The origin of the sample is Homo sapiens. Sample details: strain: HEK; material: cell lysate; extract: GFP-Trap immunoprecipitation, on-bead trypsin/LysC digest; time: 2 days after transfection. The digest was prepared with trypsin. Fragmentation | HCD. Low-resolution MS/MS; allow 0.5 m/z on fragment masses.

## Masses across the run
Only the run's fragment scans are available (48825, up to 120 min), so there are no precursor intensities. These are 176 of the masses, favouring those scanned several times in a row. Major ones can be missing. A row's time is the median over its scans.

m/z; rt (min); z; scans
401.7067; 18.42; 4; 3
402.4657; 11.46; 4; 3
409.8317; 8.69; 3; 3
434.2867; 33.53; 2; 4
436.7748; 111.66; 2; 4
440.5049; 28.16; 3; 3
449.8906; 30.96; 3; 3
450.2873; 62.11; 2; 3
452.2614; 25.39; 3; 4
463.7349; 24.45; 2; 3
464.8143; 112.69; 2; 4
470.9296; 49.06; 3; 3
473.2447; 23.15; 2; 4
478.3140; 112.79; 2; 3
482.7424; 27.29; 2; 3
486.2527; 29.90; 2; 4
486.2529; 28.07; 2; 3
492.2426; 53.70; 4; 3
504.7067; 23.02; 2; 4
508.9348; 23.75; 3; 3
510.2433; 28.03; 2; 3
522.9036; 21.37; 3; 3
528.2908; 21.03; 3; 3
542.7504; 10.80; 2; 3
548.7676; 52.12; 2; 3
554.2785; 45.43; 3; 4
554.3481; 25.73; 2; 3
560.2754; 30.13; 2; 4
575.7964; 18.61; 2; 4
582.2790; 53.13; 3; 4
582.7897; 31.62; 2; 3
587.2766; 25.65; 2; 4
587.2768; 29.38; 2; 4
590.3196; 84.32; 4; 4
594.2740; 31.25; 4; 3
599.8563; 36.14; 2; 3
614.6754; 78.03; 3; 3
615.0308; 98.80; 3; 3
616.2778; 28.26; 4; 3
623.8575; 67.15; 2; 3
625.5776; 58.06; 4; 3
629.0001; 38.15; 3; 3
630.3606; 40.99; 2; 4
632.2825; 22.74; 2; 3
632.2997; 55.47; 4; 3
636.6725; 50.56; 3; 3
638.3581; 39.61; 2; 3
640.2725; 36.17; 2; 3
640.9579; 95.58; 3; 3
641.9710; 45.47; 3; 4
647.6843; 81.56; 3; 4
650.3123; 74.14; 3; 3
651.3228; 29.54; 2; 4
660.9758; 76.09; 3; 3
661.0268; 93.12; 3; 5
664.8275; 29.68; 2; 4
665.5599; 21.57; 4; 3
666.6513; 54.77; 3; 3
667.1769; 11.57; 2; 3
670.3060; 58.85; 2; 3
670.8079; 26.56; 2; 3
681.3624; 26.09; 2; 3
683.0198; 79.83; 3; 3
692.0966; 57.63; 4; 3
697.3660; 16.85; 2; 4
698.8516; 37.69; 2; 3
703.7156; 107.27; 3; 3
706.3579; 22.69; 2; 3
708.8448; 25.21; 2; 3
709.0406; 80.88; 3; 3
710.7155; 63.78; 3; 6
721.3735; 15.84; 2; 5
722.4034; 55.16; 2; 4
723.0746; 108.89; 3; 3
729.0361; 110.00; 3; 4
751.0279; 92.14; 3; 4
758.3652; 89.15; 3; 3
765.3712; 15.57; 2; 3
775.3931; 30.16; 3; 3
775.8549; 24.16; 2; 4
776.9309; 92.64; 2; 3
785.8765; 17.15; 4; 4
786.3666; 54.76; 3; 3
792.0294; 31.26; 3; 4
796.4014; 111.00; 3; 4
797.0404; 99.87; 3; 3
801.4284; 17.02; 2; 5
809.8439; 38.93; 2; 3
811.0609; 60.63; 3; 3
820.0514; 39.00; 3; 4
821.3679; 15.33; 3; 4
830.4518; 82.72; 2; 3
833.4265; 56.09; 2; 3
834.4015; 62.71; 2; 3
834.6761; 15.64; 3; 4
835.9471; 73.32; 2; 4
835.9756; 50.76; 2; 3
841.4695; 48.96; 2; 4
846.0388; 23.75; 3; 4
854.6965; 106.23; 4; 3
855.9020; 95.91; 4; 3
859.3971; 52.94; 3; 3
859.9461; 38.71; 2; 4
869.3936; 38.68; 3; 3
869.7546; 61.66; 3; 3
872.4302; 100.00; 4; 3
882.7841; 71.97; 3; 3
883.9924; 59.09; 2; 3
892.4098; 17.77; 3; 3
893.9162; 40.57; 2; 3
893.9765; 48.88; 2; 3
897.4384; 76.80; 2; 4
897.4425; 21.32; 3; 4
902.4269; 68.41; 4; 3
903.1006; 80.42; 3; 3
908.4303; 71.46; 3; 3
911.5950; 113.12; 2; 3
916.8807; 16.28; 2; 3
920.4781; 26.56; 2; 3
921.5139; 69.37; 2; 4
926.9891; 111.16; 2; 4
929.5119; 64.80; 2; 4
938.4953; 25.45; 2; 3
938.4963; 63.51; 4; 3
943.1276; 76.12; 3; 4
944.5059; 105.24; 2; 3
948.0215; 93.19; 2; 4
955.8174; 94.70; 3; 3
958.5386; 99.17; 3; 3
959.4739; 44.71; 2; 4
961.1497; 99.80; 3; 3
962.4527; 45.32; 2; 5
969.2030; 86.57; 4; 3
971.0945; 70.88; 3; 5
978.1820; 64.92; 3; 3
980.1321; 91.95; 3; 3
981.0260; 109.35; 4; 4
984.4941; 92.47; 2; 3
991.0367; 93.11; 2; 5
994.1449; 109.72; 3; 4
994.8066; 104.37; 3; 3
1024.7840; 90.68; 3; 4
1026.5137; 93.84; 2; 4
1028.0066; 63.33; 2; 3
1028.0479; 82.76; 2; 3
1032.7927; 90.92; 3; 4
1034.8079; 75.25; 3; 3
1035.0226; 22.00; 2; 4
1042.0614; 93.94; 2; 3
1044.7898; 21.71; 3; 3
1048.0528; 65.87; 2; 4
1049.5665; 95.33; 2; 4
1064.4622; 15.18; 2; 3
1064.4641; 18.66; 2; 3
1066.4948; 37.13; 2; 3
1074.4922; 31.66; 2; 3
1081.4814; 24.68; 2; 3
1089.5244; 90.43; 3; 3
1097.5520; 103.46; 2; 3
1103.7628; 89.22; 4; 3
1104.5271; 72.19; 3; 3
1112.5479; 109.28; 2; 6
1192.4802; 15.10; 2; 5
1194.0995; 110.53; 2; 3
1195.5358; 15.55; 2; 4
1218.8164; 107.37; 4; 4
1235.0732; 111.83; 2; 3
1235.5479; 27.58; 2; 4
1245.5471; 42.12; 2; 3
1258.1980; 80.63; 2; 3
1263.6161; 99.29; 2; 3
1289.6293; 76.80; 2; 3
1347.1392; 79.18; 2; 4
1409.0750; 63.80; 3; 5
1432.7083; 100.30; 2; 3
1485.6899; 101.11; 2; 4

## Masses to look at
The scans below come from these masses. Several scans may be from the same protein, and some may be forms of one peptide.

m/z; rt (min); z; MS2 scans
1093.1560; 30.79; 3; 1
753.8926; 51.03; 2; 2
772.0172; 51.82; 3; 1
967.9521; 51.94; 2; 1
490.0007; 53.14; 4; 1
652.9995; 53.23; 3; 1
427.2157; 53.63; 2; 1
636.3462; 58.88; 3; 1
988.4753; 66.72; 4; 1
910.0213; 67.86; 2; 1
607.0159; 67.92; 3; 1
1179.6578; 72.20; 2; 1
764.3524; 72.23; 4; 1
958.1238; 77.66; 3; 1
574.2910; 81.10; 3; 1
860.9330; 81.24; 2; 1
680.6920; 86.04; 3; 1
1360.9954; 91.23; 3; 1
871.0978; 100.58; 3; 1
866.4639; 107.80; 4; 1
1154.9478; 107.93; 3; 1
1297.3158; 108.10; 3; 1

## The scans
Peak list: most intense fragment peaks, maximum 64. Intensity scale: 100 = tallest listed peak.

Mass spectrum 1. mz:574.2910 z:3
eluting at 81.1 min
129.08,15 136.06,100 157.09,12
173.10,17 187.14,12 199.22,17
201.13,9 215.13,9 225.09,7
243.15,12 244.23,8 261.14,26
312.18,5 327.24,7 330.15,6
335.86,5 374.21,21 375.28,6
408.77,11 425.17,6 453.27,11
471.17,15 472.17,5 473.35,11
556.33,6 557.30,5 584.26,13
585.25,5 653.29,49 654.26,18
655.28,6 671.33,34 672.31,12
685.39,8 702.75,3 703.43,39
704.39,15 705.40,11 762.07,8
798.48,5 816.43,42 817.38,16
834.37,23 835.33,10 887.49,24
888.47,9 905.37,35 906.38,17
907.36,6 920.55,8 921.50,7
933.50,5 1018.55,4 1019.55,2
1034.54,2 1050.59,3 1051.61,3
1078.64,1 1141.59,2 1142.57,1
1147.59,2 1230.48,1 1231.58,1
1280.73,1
ID: HSMDLSYALETVLNK [confident]
Source protein: Protein AAR2 homolog (AAR2, Q9Y312)
Annotated peaks: 129.08 -> y1-18, 136.06 -> Imm-Y, 225.09 -> b2, 243.15 -> y2-18, 261.14 -> y2, 374.21 -> y3, 375.28 -> y3 M+1, 408.77 -> y7^2 or b7-18^2, 453.27 -> b8^2, 471.17 -> b4, 472.17 -> b4 M+1, 473.35 -> y4, 584.26 -> b5, 585.25 -> b5 M+1, 653.29 -> b6-18, 654.26 -> b6-18 M+1, 671.33 -> b6, 672.31 -> b6 M+1, 685.39 -> y6-18, 703.43 -> y6, 704.39 -> y6 M+1, 798.48 -> y7-18, 816.43 -> y7, 817.38 -> y7 M+1, 834.37 -> b7, 835.33 -> b7 M+1, 887.49 -> y8, 888.47 -> y8 M+1, 905.37 -> b8, 906.38 -> b8 M+1, 1018.55 -> b9, 1019.55 -> b9 M+1, 1050.59 -> y9, 1051.61 -> y9 M+1, 1147.59 -> b10

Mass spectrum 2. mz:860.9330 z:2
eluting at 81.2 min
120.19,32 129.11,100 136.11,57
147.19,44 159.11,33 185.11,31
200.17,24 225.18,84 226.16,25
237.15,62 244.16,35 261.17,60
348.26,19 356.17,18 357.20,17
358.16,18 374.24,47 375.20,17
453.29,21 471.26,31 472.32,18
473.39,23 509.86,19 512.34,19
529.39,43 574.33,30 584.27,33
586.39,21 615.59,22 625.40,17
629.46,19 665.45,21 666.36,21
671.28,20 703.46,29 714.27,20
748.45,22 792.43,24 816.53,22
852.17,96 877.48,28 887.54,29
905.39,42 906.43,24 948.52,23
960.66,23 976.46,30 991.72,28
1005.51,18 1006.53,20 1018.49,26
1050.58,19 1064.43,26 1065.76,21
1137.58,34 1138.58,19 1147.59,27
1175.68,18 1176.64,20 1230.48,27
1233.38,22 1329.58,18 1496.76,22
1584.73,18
Same neutral mass as scan 1, at another charge and at about the same time. Shared peaks include scan 1's b10, y2, y3, y4, y6, y7, y8 and y9.
ID: HSMDLSYALETVLNK [confident]
Source protein: Protein AAR2 homolog (AAR2, Q9Y312)
Annotated peaks: 129.11 -> y1-18, 136.11 -> Imm-Y, 147.19 -> y1, 225.18 -> b2, 244.16 -> y2-17, 261.17 -> y2, 356.17 -> b3, 374.24 -> y3, 375.20 -> y3 M+1, 453.29 -> b8^2 or b4-18, 471.26 -> b4, 473.39 -> y4, 509.86 -> b9^2, 574.33 -> y5, 584.27 -> b5, 671.28 -> b6, 703.46 -> y6, 792.43 -> y14^2, 816.53 -> y7, 852.17 -> precursor-18^2, 887.54 -> y8, 905.39 -> b8, 906.43 -> b8 M+1, 1018.49 -> b9, 1050.58 -> y9, 1137.58 -> y10, 1138.58 -> y10 M+1, 1147.59 -> b10, 1230.48 -> b11-18, 1329.58 -> b12-18, 1496.76 -> y13

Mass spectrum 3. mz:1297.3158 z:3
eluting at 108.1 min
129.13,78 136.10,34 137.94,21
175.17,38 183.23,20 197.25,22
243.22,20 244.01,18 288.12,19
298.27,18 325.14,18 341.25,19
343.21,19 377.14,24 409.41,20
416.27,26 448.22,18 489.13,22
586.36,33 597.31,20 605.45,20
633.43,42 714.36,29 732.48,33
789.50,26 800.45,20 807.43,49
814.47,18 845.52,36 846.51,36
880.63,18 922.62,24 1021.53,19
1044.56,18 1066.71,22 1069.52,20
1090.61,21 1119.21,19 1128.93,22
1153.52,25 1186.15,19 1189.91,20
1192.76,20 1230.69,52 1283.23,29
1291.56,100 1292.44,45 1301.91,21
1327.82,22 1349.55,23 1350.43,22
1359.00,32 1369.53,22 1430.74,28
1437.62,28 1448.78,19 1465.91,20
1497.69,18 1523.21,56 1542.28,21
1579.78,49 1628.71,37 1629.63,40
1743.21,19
ID: KYLEVVLNTLQQASQAQVDKSDYDMVDYLNELR via the M+1 peak [doubtful] or KYLEVVLNTLQQ(+0.98)ASQAQVDKSDYDMVDYLNELR [doubtful] or KYLEVVLNTLQQASQ(+0.98)AQVDKSDYDMVDYLNELR [doubtful] or KYLEVVLNTLQQASQAQ(+0.98)VDKSDYDMVDYLNELR [doubtful]
Source protein: Importin subunit beta-1 (KPNB1, Q14974), if the peptide is right
Annotated peaks under the best match: 136.10 -> Imm-Y, 175.17 -> y1, 288.12 -> y2, 605.45 -> a5, 633.43 -> b5, 714.36 -> b6-18, 732.48 -> b6, 789.50 -> y6-18, 807.43 -> y6, 845.52 -> b7, 922.62 -> y7, 1021.53 -> y8, 1186.15 -> y20-18^2, 1301.91 -> b11, 1359.00 -> y23^2, 1369.53 -> b24^2, 1430.74 -> y11, 1465.91 -> y25^2, 1523.21 -> y26^2, 1628.71 -> y28^2, 1743.21 -> y30^2

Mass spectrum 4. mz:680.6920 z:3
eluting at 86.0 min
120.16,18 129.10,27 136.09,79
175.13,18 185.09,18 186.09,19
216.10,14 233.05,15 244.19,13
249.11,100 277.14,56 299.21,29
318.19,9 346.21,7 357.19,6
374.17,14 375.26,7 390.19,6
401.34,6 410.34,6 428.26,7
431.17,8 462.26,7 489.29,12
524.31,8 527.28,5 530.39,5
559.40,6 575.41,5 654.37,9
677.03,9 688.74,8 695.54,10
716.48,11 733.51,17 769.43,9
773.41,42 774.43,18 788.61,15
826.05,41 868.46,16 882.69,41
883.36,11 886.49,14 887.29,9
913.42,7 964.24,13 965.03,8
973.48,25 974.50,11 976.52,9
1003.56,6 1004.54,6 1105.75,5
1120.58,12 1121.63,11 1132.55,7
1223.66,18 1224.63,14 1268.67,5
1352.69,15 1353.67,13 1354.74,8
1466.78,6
ID: IYLGQLECFSLGNLDAKR [fairly confident]
Source protein: GDP-mannose 4,6 dehydratase (GMDS, O60547)
Annotated peaks: 120.16 -> Imm-F, 136.09 -> Imm-Y, 175.13 -> y1, 249.11 -> a2, 277.14 -> b2, 357.19 -> y3-17, 374.17 -> y3, 390.19 -> b3, 489.29 -> y4, 575.41 -> b5, 677.03 -> y12^2, 716.48 -> y6, 733.51 -> y13^2, 773.41 -> y7, 774.43 -> y7 M+1, 788.61 -> y14-18^2, 826.05 -> y15^2, 868.46 -> y8-18, 882.69 -> y16^2, 886.49 -> y8, 964.24 -> y17^2, 973.48 -> y9, 974.50 -> y9 M+1, 1120.58 -> y10, 1223.66 -> y11, 1224.63 -> y11 M+1, 1352.69 -> y12, 1353.67 -> y12 M+1

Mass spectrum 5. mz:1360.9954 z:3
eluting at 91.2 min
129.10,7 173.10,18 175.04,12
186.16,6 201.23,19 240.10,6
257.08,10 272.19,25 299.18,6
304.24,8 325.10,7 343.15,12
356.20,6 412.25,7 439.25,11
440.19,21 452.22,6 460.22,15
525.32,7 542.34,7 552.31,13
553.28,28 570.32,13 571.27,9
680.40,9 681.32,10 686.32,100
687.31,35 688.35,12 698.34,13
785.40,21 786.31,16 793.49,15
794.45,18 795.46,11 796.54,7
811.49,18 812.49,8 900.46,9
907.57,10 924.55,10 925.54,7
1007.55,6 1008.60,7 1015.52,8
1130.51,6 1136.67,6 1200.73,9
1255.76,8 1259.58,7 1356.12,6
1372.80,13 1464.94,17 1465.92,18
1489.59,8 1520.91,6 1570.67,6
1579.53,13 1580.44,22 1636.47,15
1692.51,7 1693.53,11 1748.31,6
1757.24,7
ID: SLAANLQLLTQGQSEQKPLILTEDDDEDDDVPEGVER [confident]
Source protein: Tubulin-specific chaperone D (TBCD, Q9BTW9)
Annotated peaks: 173.10 -> a2, 175.04 -> y1, 201.23 -> b2, 272.19 -> b3, 304.24 -> y2, 325.10 -> b4-18, 343.15 -> b4, 439.25 -> b5-18, 440.19 -> b5-17, 460.22 -> y4, 542.34 -> a6, 552.31 -> b6-18, 553.28 -> b6-17, 570.32 -> b6, 680.40 -> b7-18, 681.32 -> b7-17, 686.32 -> y6, 687.31 -> y6 M+1, 698.34 -> b7, 785.40 -> y7, 793.49 -> b8-18, 794.45 -> b8-17, 795.46 -> b8-17 M+1, 811.49 -> b8, 812.49 -> b8 M+1, 900.46 -> y8, 907.57 -> b9-17, 924.55 -> b9, 925.54 -> b9 M+1, 1007.55 -> b10-18, 1008.60 -> b10-17, 1015.52 -> y9, 1130.51 -> y10, 1259.58 -> y11, 1464.94 -> y26^2, 1489.59 -> y13, 1579.53 -> y28^2, 1692.51 -> y30^2

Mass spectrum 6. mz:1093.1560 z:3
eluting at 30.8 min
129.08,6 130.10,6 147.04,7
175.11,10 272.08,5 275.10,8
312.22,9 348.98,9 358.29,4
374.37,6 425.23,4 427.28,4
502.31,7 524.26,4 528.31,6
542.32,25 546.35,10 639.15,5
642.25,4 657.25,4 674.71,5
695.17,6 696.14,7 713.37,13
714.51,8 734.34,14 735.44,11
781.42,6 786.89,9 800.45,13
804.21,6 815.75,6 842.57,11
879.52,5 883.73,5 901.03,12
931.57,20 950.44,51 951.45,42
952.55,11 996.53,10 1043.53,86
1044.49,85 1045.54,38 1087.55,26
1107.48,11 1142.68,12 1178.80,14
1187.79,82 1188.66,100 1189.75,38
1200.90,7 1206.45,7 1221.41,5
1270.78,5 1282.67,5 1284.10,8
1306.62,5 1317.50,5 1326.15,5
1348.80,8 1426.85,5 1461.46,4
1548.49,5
ID: DSSHNSTNSEFAAEAEGQNDTIEEPNKVQK via the M+1 peak [fairly confident]
Source protein: 3'-5' RNA nuclease TATDN2 (TATDN2, Q93075)
Annotated peaks: 129.08 -> y1-18, 130.10 -> y1-17, 147.04 -> y1, 175.11 -> a2, 272.08 -> b3-18, 275.10 -> y2, 374.37 -> y3, 427.28 -> b4, 502.31 -> y4, 524.26 -> b5-17, 674.71 -> b13^2, 713.37 -> y6, 714.51 -> y6 M+1, 800.45 -> y14^2, 842.57 -> y7, 996.53 -> y27^3, 1206.45 -> b11, 1548.49 -> b15

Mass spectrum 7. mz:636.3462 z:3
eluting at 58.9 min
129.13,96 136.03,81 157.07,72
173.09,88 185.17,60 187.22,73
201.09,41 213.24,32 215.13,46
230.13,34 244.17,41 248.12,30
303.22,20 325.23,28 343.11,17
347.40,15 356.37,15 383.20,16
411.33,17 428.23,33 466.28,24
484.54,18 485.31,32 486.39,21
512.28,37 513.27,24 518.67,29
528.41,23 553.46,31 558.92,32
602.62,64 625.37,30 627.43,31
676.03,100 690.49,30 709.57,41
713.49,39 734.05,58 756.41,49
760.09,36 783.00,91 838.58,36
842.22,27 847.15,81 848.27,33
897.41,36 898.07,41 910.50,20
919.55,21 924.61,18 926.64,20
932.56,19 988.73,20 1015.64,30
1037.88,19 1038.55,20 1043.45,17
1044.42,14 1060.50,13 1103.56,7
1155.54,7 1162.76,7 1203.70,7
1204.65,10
ID: ITQVDFPPREIVTYTK [confident]
Source protein: Cytoplasmic dynein 1 intermediate chain 2 (DYNC1I2, Q13409)
Annotated peaks: 129.13 -> y1-18, 136.03 -> Imm-Y, 187.22 -> a2, 215.13 -> b2, 248.12 -> y2, 325.23 -> b3-18, 343.11 -> b3, 411.33 -> y3, 512.28 -> y4, 602.62 -> y10^2, 676.03 -> y11^2, 783.00 -> y13^2, 847.15 -> y14^2, 897.41 -> y15^2, 1155.54 -> a10, 1203.70 -> y10

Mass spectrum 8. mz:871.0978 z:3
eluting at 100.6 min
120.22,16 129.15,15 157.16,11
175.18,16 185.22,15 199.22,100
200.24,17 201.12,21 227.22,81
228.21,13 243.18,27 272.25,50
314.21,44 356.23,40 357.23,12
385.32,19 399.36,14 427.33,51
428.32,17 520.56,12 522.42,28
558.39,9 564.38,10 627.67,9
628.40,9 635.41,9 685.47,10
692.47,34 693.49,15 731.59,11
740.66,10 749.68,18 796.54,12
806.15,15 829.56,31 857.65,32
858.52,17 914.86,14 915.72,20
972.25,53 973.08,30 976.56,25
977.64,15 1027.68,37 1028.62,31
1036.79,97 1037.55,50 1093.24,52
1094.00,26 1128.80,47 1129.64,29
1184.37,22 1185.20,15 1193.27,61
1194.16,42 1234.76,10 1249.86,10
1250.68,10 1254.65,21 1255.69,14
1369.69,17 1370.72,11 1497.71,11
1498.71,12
ID: ILEAIENDCIQDFMFHGIHLPR [fairly confident]
Source protein: Condensin-2 complex subunit G2 (NCAPG2, Q86XI2)
Annotated peaks: 120.22 -> Imm-F, 157.16 -> y1-18, 175.18 -> y1, 199.22 -> a2, 227.22 -> b2, 272.25 -> y2, 356.23 -> b3, 357.23 -> b3 M+1, 385.32 -> y3, 399.36 -> a4, 427.33 -> b4, 428.32 -> b4 M+1, 522.42 -> y4, 635.41 -> y5, 685.47 -> y11^2, 692.47 -> y6, 693.49 -> y6 M+1, 740.66 -> y12-18^2, 749.68 -> y12^2, 806.15 -> y13^2, 829.56 -> y7, 857.65 -> y14^2, 914.86 -> y15^2, 972.25 -> y16^2, 976.56 -> y8, 977.64 -> y8 M+1, 1027.68 -> y17-18^2, 1036.79 -> y17^2, 1093.24 -> y18^2, 1128.80 -> y19^2, 1193.27 -> y20^2, 1249.86 -> y21^2, 1254.65 -> y10, 1255.69 -> y10 M+1, 1369.69 -> y11, 1370.72 -> y11 M+1, 1497.71 -> y12, 1498.71 -> y12 M+1

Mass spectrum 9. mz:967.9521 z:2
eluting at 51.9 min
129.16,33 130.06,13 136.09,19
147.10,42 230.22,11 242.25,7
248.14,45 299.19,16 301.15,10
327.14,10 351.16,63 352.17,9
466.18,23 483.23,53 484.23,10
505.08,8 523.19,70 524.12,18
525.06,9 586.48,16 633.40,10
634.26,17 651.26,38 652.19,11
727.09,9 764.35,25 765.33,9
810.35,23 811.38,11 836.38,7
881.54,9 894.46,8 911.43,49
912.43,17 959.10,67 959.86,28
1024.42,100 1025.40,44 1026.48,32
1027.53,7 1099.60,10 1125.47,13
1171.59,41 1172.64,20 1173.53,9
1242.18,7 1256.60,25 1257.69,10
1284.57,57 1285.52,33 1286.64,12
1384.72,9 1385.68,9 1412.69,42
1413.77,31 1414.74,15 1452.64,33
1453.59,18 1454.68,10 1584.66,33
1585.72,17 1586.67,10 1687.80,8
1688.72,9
ID: YYRPTEVDFLQGDCTK [fairly confident]
Source protein: GDP-mannose 4,6 dehydratase (GMDS, O60547)
Annotated peaks: 129.16 -> y1-18, 147.10 -> y1, 230.22 -> y2-18, 248.14 -> y2, 299.19 -> a2, 327.14 -> b2, 351.16 -> y3, 352.17 -> y3 M+1, 466.18 -> y4 or b3-17, 483.23 -> b3, 484.23 -> b3 M+1, 523.19 -> y5, 524.12 -> y5 M+1, 586.48 -> b9^2, 634.26 -> y6-17, 651.26 -> y6, 652.19 -> y6 M+1, 727.09 -> y13^2, 764.35 -> y7, 765.33 -> y7 M+1, 810.35 -> b6, 811.38 -> b6 M+1, 894.46 -> y8-17, 911.43 -> y8, 912.43 -> y8 M+1, 959.10 -> precursor-18^2, 1024.42 -> b8, 1025.40 -> b8 M+1, 1026.48 -> y9, 1027.53 -> y9 M+1, 1125.47 -> y10, 1171.59 -> b9, 1172.64 -> b9 M+1, 1256.60 -> a10, 1284.57 -> b10, 1285.52 -> b10 M+1, 1384.72 -> a11, 1412.69 -> b11, 1413.77 -> b11 M+1, 1452.64 -> y13, 1453.59 -> y13 M+1, 1584.66 -> b13, 1585.72 -> b13 M+1, 1687.80 -> b14, 1688.72 -> b14 M+1

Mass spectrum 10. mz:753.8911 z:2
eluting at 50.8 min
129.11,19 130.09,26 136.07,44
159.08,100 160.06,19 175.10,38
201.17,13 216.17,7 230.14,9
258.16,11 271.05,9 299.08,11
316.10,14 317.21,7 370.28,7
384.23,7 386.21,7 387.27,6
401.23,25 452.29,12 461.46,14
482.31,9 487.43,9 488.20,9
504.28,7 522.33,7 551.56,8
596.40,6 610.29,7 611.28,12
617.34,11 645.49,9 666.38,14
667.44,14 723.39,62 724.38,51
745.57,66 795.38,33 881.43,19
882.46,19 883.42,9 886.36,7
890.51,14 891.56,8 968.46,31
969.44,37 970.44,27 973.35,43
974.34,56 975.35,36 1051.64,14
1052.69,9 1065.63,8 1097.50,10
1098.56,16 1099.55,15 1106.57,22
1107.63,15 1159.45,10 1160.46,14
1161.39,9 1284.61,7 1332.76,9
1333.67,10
ID: REDCLPYAATVLR [fairly confident]
Source protein: Tubulin-specific chaperone D (TBCD, Q9BTW9)
Annotated peaks: 129.11 -> a1, 136.07 -> Imm-Y, 175.10 -> y1, 258.16 -> a2, 370.28 -> y3-17, 384.23 -> b3-17, 401.23 -> b3, 488.20 -> y4, 504.28 -> b4, 610.29 -> b11^2, 611.28 -> y11^2, 617.34 -> b5, 890.51 -> y8, 891.56 -> y8 M+1, 1106.57 -> y10, 1107.63 -> y10 M+1, 1332.76 -> b12, 1333.67 -> y12-17

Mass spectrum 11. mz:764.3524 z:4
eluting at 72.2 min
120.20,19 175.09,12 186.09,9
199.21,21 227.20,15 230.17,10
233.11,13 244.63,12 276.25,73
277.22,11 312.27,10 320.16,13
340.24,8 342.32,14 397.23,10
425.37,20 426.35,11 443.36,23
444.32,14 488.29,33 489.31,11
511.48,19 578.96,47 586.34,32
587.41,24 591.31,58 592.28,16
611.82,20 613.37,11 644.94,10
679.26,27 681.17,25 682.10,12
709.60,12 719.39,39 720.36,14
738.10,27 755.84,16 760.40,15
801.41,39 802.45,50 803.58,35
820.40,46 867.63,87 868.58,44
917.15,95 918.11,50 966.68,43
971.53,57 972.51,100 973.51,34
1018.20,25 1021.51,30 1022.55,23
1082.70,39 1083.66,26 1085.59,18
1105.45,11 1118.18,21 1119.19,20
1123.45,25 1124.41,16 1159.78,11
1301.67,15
ID: ANFDKESERHFIMQVVCEATQCPDTR [fairly confident]
Source protein: Importin subunit beta-1 (KPNB1, Q14974)
Annotated peaks: 120.20 -> Imm-F, 175.09 -> y1, 186.09 -> b2, 244.63 -> y4^2, 276.25 -> y2, 488.29 -> y4, 489.31 -> y4 M+1, 578.96 -> b14^3, 591.31 -> y5, 592.28 -> y5 M+1, 611.82 -> y11^2 or b15^3, 644.94 -> b16^3, 679.26 -> b17^3, 719.39 -> y6, 720.36 -> y6 M+1, 738.10 -> b12^2, 820.40 -> y7, 867.63 -> b14^2, 917.15 -> b15^2, 966.68 -> b16^2, 1018.20 -> b17^2, 1082.70 -> b18^2, 1105.45 -> y10-18, 1118.18 -> b19^2, 1123.45 -> y10, 1124.41 -> y10 M+1, 1159.78 -> b20-18^2

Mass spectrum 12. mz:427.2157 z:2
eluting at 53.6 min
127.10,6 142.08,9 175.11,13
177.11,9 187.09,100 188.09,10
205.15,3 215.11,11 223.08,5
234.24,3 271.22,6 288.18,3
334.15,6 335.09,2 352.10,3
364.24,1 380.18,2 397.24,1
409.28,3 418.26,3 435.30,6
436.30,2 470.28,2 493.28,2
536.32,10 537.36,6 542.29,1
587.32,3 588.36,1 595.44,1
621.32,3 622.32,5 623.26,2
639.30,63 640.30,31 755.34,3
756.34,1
ID: DVCTFLR [fairly confident]
Source protein: Cytochrome c1, heme protein, mitochondrial (CYC1, P08574)
Annotated peaks: 175.11 -> y1, 187.09 -> a2, 215.11 -> b2, 271.22 -> y2-17, 288.18 -> y2, 435.30 -> y3, 436.30 -> y3 M+1, 536.32 -> y4, 621.32 -> y5-18, 622.32 -> y5-17, 623.26 -> y5-17 M+1, 639.30 -> y5, 640.30 -> y5 M+1

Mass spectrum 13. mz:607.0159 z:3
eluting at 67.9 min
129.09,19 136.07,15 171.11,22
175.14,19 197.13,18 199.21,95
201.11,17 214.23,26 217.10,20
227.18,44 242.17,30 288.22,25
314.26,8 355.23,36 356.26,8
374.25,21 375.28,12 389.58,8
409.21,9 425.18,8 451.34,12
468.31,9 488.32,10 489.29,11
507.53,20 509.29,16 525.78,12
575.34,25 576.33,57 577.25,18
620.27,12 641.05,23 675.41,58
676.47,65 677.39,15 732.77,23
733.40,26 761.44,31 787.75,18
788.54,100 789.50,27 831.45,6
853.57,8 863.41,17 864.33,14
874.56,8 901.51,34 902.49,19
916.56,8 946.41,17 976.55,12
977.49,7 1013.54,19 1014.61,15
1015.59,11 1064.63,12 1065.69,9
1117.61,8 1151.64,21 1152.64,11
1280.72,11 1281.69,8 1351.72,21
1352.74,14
ID: ILQIAESYLIVSDKAR [confident]
Source protein: Tubulin-specific chaperone D (TBCD, Q9BTW9)
Annotated peaks: 136.07 -> Imm-Y, 175.14 -> y1, 199.21 -> a2, 227.18 -> b2, 355.23 -> b3, 374.25 -> y3, 468.31 -> b4, 489.29 -> y4, 507.53 -> b9-18^2, 576.33 -> y5, 577.25 -> y5 M+1, 641.05 -> y11^2, 675.41 -> y6, 676.47 -> y12^2, 733.40 -> y13^2, 788.54 -> y7, 789.50 -> y7 M+1, 853.57 -> y15^2, 901.51 -> y8, 902.49 -> y8 M+1, 1013.54 -> b9-18, 1014.61 -> b9-18 M+1, 1064.63 -> y9, 1065.69 -> y9 M+1, 1151.64 -> y10, 1152.64 -> y10 M+1, 1280.72 -> y11, 1281.69 -> y11 M+1, 1351.72 -> y12, 1352.74 -> y12 M+1

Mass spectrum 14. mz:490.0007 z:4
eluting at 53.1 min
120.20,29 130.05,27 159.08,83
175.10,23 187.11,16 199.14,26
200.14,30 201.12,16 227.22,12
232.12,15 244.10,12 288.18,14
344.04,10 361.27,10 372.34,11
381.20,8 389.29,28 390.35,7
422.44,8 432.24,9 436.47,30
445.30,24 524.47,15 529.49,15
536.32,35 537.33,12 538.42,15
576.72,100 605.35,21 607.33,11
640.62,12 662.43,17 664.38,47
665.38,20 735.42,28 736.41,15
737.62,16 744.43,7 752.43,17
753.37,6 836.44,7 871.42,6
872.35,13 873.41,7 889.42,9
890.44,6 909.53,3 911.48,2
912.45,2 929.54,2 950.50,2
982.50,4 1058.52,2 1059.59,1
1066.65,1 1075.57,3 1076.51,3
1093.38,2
ID: QHSLHSAQWFAGAFTLR [confident]
Source protein: Gamma-tubulin complex component 2 (TUBGCP2, Q9BSJ2)
Annotated peaks: 120.20 -> Imm-F, 159.08 -> Imm-W, 175.10 -> y1, 288.18 -> y2, 381.20 -> b7^2, 389.29 -> y3, 390.35 -> y3 M+1, 445.30 -> b8^2, 529.49 -> b9-18^2, 536.32 -> y4, 537.33 -> y4 M+1, 538.42 -> b9^2, 607.33 -> y5, 664.38 -> y6, 665.38 -> y6 M+1, 735.42 -> y7, 736.41 -> y7 M+1, 744.43 -> b7-17, 871.42 -> b8-18, 872.35 -> b8-17, 873.41 -> b8-17 M+1, 889.42 -> b8, 890.44 -> b8 M+1, 1058.52 -> b9-17, 1059.59 -> b9-17 M+1, 1075.57 -> b9

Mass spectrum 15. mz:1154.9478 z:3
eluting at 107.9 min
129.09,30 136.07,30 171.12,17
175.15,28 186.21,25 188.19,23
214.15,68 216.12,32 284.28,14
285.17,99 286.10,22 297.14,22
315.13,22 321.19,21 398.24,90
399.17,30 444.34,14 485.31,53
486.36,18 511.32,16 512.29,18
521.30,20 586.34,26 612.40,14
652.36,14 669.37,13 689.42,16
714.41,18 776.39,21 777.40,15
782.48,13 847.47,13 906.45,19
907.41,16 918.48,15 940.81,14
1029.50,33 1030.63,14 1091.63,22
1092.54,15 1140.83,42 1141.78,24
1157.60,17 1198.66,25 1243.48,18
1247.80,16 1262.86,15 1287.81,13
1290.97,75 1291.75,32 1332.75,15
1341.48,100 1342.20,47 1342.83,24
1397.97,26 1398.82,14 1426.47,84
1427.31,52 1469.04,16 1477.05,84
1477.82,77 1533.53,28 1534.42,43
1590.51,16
ID: NVALITGITGQDGSYLAEFLLEKGYEVHGIVR [fairly confident]
Source protein: GDP-mannose 4,6 dehydratase (GMDS, O60547)
Annotated peaks: 136.07 -> Imm-Y, 175.15 -> y1, 186.21 -> a2, 214.15 -> b2, 285.17 -> b3, 398.24 -> b4, 399.17 -> b4 M+1, 444.34 -> y4, 511.32 -> b5, 612.40 -> b6, 652.36 -> b7-17, 669.37 -> b7, 782.48 -> b8, 1029.50 -> y9, 1030.63 -> y9 M+1, 1140.83 -> y20^2, 1157.60 -> y10, 1290.97 -> y23^2, 1341.48 -> y24^2, 1397.97 -> y25^2, 1426.47 -> y26^2, 1477.05 -> y27^2, 1533.53 -> y28^2

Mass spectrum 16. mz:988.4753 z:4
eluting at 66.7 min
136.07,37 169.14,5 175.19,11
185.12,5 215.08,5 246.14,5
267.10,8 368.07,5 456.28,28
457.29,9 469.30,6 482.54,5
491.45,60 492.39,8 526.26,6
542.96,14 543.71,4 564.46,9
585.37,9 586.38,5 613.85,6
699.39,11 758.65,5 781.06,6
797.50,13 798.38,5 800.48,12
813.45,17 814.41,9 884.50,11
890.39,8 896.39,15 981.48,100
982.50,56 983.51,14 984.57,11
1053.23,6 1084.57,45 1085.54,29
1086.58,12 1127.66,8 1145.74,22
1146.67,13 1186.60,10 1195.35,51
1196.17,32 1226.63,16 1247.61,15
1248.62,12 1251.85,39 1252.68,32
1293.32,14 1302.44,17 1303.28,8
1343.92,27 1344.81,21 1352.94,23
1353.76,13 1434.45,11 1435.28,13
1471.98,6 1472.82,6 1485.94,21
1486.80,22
ID: ELGLREENEGVYNGSWGGRGEVITTYCPANNEPIAR [fairly confident]
Source protein: Alpha-aminoadipic semialdehyde dehydrogenase (ALDH7A1, P49419)
Annotated peaks: 136.07 -> Imm-Y, 175.19 -> y1, 215.08 -> a2, 246.14 -> y2, 456.28 -> y4, 457.29 -> y4 M+1, 491.45 -> y9^2, 542.96 -> y10^2, 564.46 -> b10^2, 585.37 -> y5, 613.85 -> b11^2, 699.39 -> y6, 781.06 -> b14^2, 813.45 -> y7, 814.41 -> y7 M+1, 884.50 -> y8, 981.48 -> y9, 982.50 -> y9 M+1, 1084.57 -> y10, 1085.54 -> y10 M+1, 1127.66 -> b10, 1145.74 -> b21^2, 1195.35 -> b22^2, 1226.63 -> b11, 1247.61 -> y11, 1248.62 -> y11 M+1, 1251.85 -> b23^2, 1293.32 -> b24-18^2, 1302.44 -> b24^2, 1343.92 -> b25-18^2, 1352.94 -> b25^2, 1434.45 -> b26^2, 1485.94 -> b27^2, 1486.80 -> b13-17

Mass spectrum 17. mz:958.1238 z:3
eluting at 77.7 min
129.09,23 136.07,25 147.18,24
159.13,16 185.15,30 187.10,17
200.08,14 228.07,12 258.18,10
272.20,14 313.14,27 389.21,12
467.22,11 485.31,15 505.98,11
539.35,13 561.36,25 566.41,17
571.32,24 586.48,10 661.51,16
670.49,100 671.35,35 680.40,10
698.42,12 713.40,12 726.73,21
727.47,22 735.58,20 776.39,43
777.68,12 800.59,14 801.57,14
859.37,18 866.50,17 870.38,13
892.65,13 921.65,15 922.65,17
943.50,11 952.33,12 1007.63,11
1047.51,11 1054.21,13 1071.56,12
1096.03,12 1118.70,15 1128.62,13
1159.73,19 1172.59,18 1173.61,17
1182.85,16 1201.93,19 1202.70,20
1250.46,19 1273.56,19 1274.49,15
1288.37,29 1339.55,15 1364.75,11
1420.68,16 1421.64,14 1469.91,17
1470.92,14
ID: TLDHVLTHGCFDIFTTEEDHPFAVK [fairly confident]
Source protein: Tubulin-specific chaperone D (TBCD, Q9BTW9)
Annotated peaks: 129.09 -> y1-18, 147.18 -> y1, 159.13 -> y3^2, 187.10 -> a2, 467.22 -> b4, 539.35 -> b10^2, 561.36 -> y5, 566.41 -> b5, 661.51 -> b12-18^2 or b6-18, 670.49 -> b12^2, 680.40 -> y6-18, 698.42 -> y6, 800.59 -> b14^2, 892.65 -> b16-18^2, 952.33 -> precursor-18^3, 1071.56 -> y9, 1172.59 -> y10, 1273.56 -> y11, 1274.49 -> y11 M+1, 1339.55 -> b12, 1420.68 -> y12, 1421.64 -> y12 M+1

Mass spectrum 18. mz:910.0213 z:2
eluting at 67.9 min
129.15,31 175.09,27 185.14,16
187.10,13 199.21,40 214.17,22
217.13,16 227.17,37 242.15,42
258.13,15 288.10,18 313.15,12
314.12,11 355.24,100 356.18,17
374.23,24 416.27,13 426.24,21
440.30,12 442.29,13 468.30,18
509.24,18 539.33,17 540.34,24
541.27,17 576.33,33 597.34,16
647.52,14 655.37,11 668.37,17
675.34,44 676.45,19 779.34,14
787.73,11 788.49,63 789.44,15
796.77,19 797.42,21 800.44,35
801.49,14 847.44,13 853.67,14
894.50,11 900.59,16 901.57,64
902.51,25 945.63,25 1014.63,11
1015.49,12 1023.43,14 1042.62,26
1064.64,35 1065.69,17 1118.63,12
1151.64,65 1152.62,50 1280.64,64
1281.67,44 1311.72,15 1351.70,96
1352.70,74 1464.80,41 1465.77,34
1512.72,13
The same neutral mass as scan 13, in a different charge state and at about the same time. Shared peaks include scan 13's y6, y7, y8, y9, y10, y11, y12 and y15^2.
ID: ILQIAESYLIVSDKAR [confident]
Source protein: Tubulin-specific chaperone D (TBCD, Q9BTW9)
Annotated peaks: 175.09 -> y1, 199.21 -> a2, 227.17 -> b2, 355.24 -> b3, 356.18 -> b3 M+1, 374.23 -> y3, 440.30 -> a4, 442.29 -> y8-18^2, 468.30 -> b4, 539.33 -> b5, 576.33 -> y5, 668.37 -> b6, 675.34 -> y6, 676.45 -> y6 M+1, 788.49 -> y7, 789.44 -> y7 M+1, 797.42 -> y14^2, 853.67 -> y15^2, 901.57 -> y8, 902.51 -> y8 M+1, 1014.63 -> b9-17, 1064.64 -> y9, 1065.69 -> y9 M+1, 1151.64 -> y10, 1152.62 -> y10 M+1, 1280.64 -> y11, 1281.67 -> y11 M+1, 1351.70 -> y12, 1352.70 -> y12 M+1, 1464.80 -> y13, 1465.77 -> y13 M+1

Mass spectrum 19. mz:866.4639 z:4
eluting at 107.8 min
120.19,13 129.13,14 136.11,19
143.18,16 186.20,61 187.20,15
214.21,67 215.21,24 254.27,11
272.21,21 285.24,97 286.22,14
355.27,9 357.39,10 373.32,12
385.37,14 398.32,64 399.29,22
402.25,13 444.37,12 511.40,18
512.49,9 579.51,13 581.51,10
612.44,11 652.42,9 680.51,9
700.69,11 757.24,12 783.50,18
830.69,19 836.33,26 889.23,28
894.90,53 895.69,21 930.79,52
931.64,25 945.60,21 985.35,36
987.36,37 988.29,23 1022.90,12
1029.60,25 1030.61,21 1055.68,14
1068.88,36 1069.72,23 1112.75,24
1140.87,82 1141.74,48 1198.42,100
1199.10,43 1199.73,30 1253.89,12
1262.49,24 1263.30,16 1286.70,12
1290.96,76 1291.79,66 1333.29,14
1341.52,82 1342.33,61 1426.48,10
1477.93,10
Same neutral mass as scan 15, at another charge and at about the same time. The peaks in common include that scan's b5, b6, y4, y9, y20^2, y23^2, y24^2 and y26^2.
ID: NVALITGITGQDGSYLAEFLLEKGYEVHGIVR [confident]
Source protein: GDP-mannose 4,6 dehydratase (GMDS, O60547)
Annotated peaks: 120.19 -> Imm-F, 136.11 -> Imm-Y, 186.20 -> a2, 214.21 -> b2, 285.24 -> b3, 398.32 -> b4, 399.29 -> b4 M+1, 444.37 -> y4, 511.40 -> b5, 579.51 -> y10^2, 581.51 -> y5, 612.44 -> b6, 652.42 -> b7-17, 680.51 -> y6, 700.69 -> y12^2, 757.24 -> y13^2, 830.69 -> y14^2, 894.90 -> y24^3 or y15^2, 930.79 -> y16^2, 987.36 -> y17^2, 1022.90 -> y28^3, 1029.60 -> y9, 1030.61 -> y9 M+1, 1068.88 -> y18^2, 1140.87 -> y20^2, 1198.42 -> y21^2, 1262.49 -> y22^2, 1286.70 -> y11, 1290.96 -> y23^2, 1341.52 -> y24^2, 1426.48 -> y26^2

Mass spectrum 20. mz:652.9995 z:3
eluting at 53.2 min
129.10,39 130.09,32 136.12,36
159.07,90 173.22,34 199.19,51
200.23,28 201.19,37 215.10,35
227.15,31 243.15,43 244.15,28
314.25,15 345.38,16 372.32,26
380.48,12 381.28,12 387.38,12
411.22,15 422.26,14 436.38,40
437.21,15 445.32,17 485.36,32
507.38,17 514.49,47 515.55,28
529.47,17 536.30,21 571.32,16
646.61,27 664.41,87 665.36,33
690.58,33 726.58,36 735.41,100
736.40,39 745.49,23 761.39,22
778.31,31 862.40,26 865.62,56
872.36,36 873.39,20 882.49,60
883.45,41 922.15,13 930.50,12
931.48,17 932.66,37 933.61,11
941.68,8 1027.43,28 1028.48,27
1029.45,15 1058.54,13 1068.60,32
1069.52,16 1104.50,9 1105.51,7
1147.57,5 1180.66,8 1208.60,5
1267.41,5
The same neutral mass as scan 14, in a different charge state and at about the same time. The peaks in common include that scan's b8^2, y4, y6 and y7.
ID: QHSLHSAQWFAGAFTLR [fairly confident]
Source protein: Gamma-tubulin complex component 2 (TUBGCP2, Q9BSJ2)
Annotated peaks: 159.07 -> Imm-W, 372.32 -> y3-17 or b7-18^2, 436.38 -> b8-18^2, 445.32 -> b8^2, 529.47 -> b9-18^2, 536.30 -> y4, 664.41 -> y6, 665.36 -> y6 M+1, 735.41 -> y7, 736.40 -> y7 M+1, 761.39 -> b7, 882.49 -> y8, 883.45 -> y8 M+1, 1058.54 -> b9-17, 1068.60 -> y9, 1069.52 -> y9 M+1

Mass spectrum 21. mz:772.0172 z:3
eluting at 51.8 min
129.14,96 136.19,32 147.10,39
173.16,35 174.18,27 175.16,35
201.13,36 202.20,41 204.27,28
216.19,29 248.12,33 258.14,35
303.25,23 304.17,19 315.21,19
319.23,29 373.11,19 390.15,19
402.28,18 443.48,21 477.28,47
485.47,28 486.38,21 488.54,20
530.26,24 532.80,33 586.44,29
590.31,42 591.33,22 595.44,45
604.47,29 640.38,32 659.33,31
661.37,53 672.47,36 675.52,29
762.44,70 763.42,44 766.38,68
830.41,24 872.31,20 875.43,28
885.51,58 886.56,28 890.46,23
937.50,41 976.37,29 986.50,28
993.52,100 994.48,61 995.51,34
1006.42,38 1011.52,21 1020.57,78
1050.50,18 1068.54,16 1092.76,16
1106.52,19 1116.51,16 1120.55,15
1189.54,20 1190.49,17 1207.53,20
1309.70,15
ID: NSSEEKEAMNSICQTALSADGK via the M+1 peak [fairly confident]
Source protein: ORC ubiquitin ligase 1 (OBI1, Q5W0B1)
Annotated peaks: 129.14 -> y1-18, 147.10 -> y1, 202.20 -> b2, 204.27 -> y2, 319.23 -> y3, 390.15 -> y4 or a4, 477.28 -> y5, 530.26 -> b5-17, 590.31 -> y6, 591.33 -> y6 M+1, 595.44 -> b11-18^2, 604.47 -> b11^2, 661.37 -> y7, 762.44 -> y8, 763.42 -> y8 M+1, 875.43 -> b8, 890.46 -> y9, 976.37 -> y10-17, 993.52 -> y10, 994.48 -> y10 M+1, 1006.42 -> b9, 1106.52 -> y11, 1120.55 -> b10, 1189.54 -> b11-18, 1190.49 -> b11-18 M+1, 1207.53 -> b11

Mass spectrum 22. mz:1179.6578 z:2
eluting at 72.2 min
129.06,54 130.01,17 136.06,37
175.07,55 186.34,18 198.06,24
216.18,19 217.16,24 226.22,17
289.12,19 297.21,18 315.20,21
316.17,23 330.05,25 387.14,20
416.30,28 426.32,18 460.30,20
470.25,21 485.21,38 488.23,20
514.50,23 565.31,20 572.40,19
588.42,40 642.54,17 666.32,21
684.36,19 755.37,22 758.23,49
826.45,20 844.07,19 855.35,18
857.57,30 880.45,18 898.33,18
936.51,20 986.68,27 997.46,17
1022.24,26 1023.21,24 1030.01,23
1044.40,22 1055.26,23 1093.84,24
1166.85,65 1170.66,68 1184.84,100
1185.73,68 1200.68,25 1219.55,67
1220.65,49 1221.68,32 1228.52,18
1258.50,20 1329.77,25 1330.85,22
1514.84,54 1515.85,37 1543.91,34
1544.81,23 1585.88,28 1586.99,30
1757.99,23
ID: SEVATLTAAGKEVMLVGIGDKIR [confident]
Source protein: ATP synthase F(1) complex subunit gamma, mitochondrial (ATP5F1C, P36542)
Annotated peaks: 175.07 -> y1, 217.16 -> b2, 316.17 -> b3, 387.14 -> b4, 416.30 -> y3, 460.30 -> a5, 470.25 -> b5-18, 488.23 -> b5, 588.42 -> y5, 684.36 -> b7-18 or y6-17, 755.37 -> b8-18, 758.23 -> y14^2 or y7, 826.45 -> b9-18, 857.57 -> y8, 936.51 -> y18^2, 986.68 -> y19^2, 1022.24 -> y20^2, 1170.66 -> precursor-18^2, 1200.68 -> y11, 1329.77 -> y12, 1330.85 -> y12 M+1, 1514.84 -> y14, 1515.85 -> y14 M+1, 1585.88 -> y15, 1586.99 -> y15 M+1, 1757.99 -> y17

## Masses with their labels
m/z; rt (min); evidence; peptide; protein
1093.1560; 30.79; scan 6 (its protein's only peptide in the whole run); DSSHNSTNSEFAAEAEGQNDTIEEPNKVQK via the M+1 peak; TATDN2 (rests on one peptide)
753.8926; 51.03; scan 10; REDCLPYAATVLR; TBCD
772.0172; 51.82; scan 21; NSSEEKEAMNSICQTALSADGK via the M+1 peak; OBI1
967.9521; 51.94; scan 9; YYRPTEVDFLQGDCTK; GMDS
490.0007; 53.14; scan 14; QHSLHSAQWFAGAFTLR; TUBGCP2
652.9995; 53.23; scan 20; QHSLHSAQWFAGAFTLR; TUBGCP2
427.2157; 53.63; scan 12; DVCTFLR; CYC1
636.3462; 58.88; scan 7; ITQVDFPPREIVTYTK; DYNC1I2
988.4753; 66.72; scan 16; ELGLREENEGVYNGSWGGRGEVITTYCPANNEPIAR; ALDH7A1
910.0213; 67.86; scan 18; ILQIAESYLIVSDKAR; TBCD
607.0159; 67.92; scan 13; ILQIAESYLIVSDKAR; TBCD
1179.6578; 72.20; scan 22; SEVATLTAAGKEVMLVGIGDKIR; ATP5F1C
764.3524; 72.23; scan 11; ANFDKESERHFIMQVVCEATQCPDTR; KPNB1
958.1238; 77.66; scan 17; TLDHVLTHGCFDIFTTEEDHPFAVK; TBCD
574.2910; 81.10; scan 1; HSMDLSYALETVLNK; AAR2
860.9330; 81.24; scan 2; HSMDLSYALETVLNK; AAR2
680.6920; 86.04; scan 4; IYLGQLECFSLGNLDAKR; GMDS
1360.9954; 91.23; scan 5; SLAANLQLLTQGQSEQKPLILTEDDDEDDDVPEGVER; TBCD
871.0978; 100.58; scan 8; ILEAIENDCIQDFMFHGIHLPR; NCAPG2
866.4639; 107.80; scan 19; NVALITGITGQDGSYLAEFLLEKGYEVHGIVR; GMDS
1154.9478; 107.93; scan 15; NVALITGITGQDGSYLAEFLLEKGYEVHGIVR; GMDS
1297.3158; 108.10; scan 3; KYLEVVLNTLQQASQAQVDKSDYDMVDYLNELR via the M+1 peak (only a guess); KPNB1, if the peptide is right

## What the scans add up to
- Scans 4, 9, 15 and 19: 3 peptides of GDP-mannose 4,6 dehydratase (GMDS, O60547). These scans cover residues 24-55, 230-247 and 323-338 of its 372 residues.
- Scans 5, 10, 13, 17 and 18: 4 peptides of Tubulin-specific chaperone D (TBCD, Q9BTW9). These scans cover residues 189-204, 266-278, 324-360 and 1046-1070 of its 1192 residues.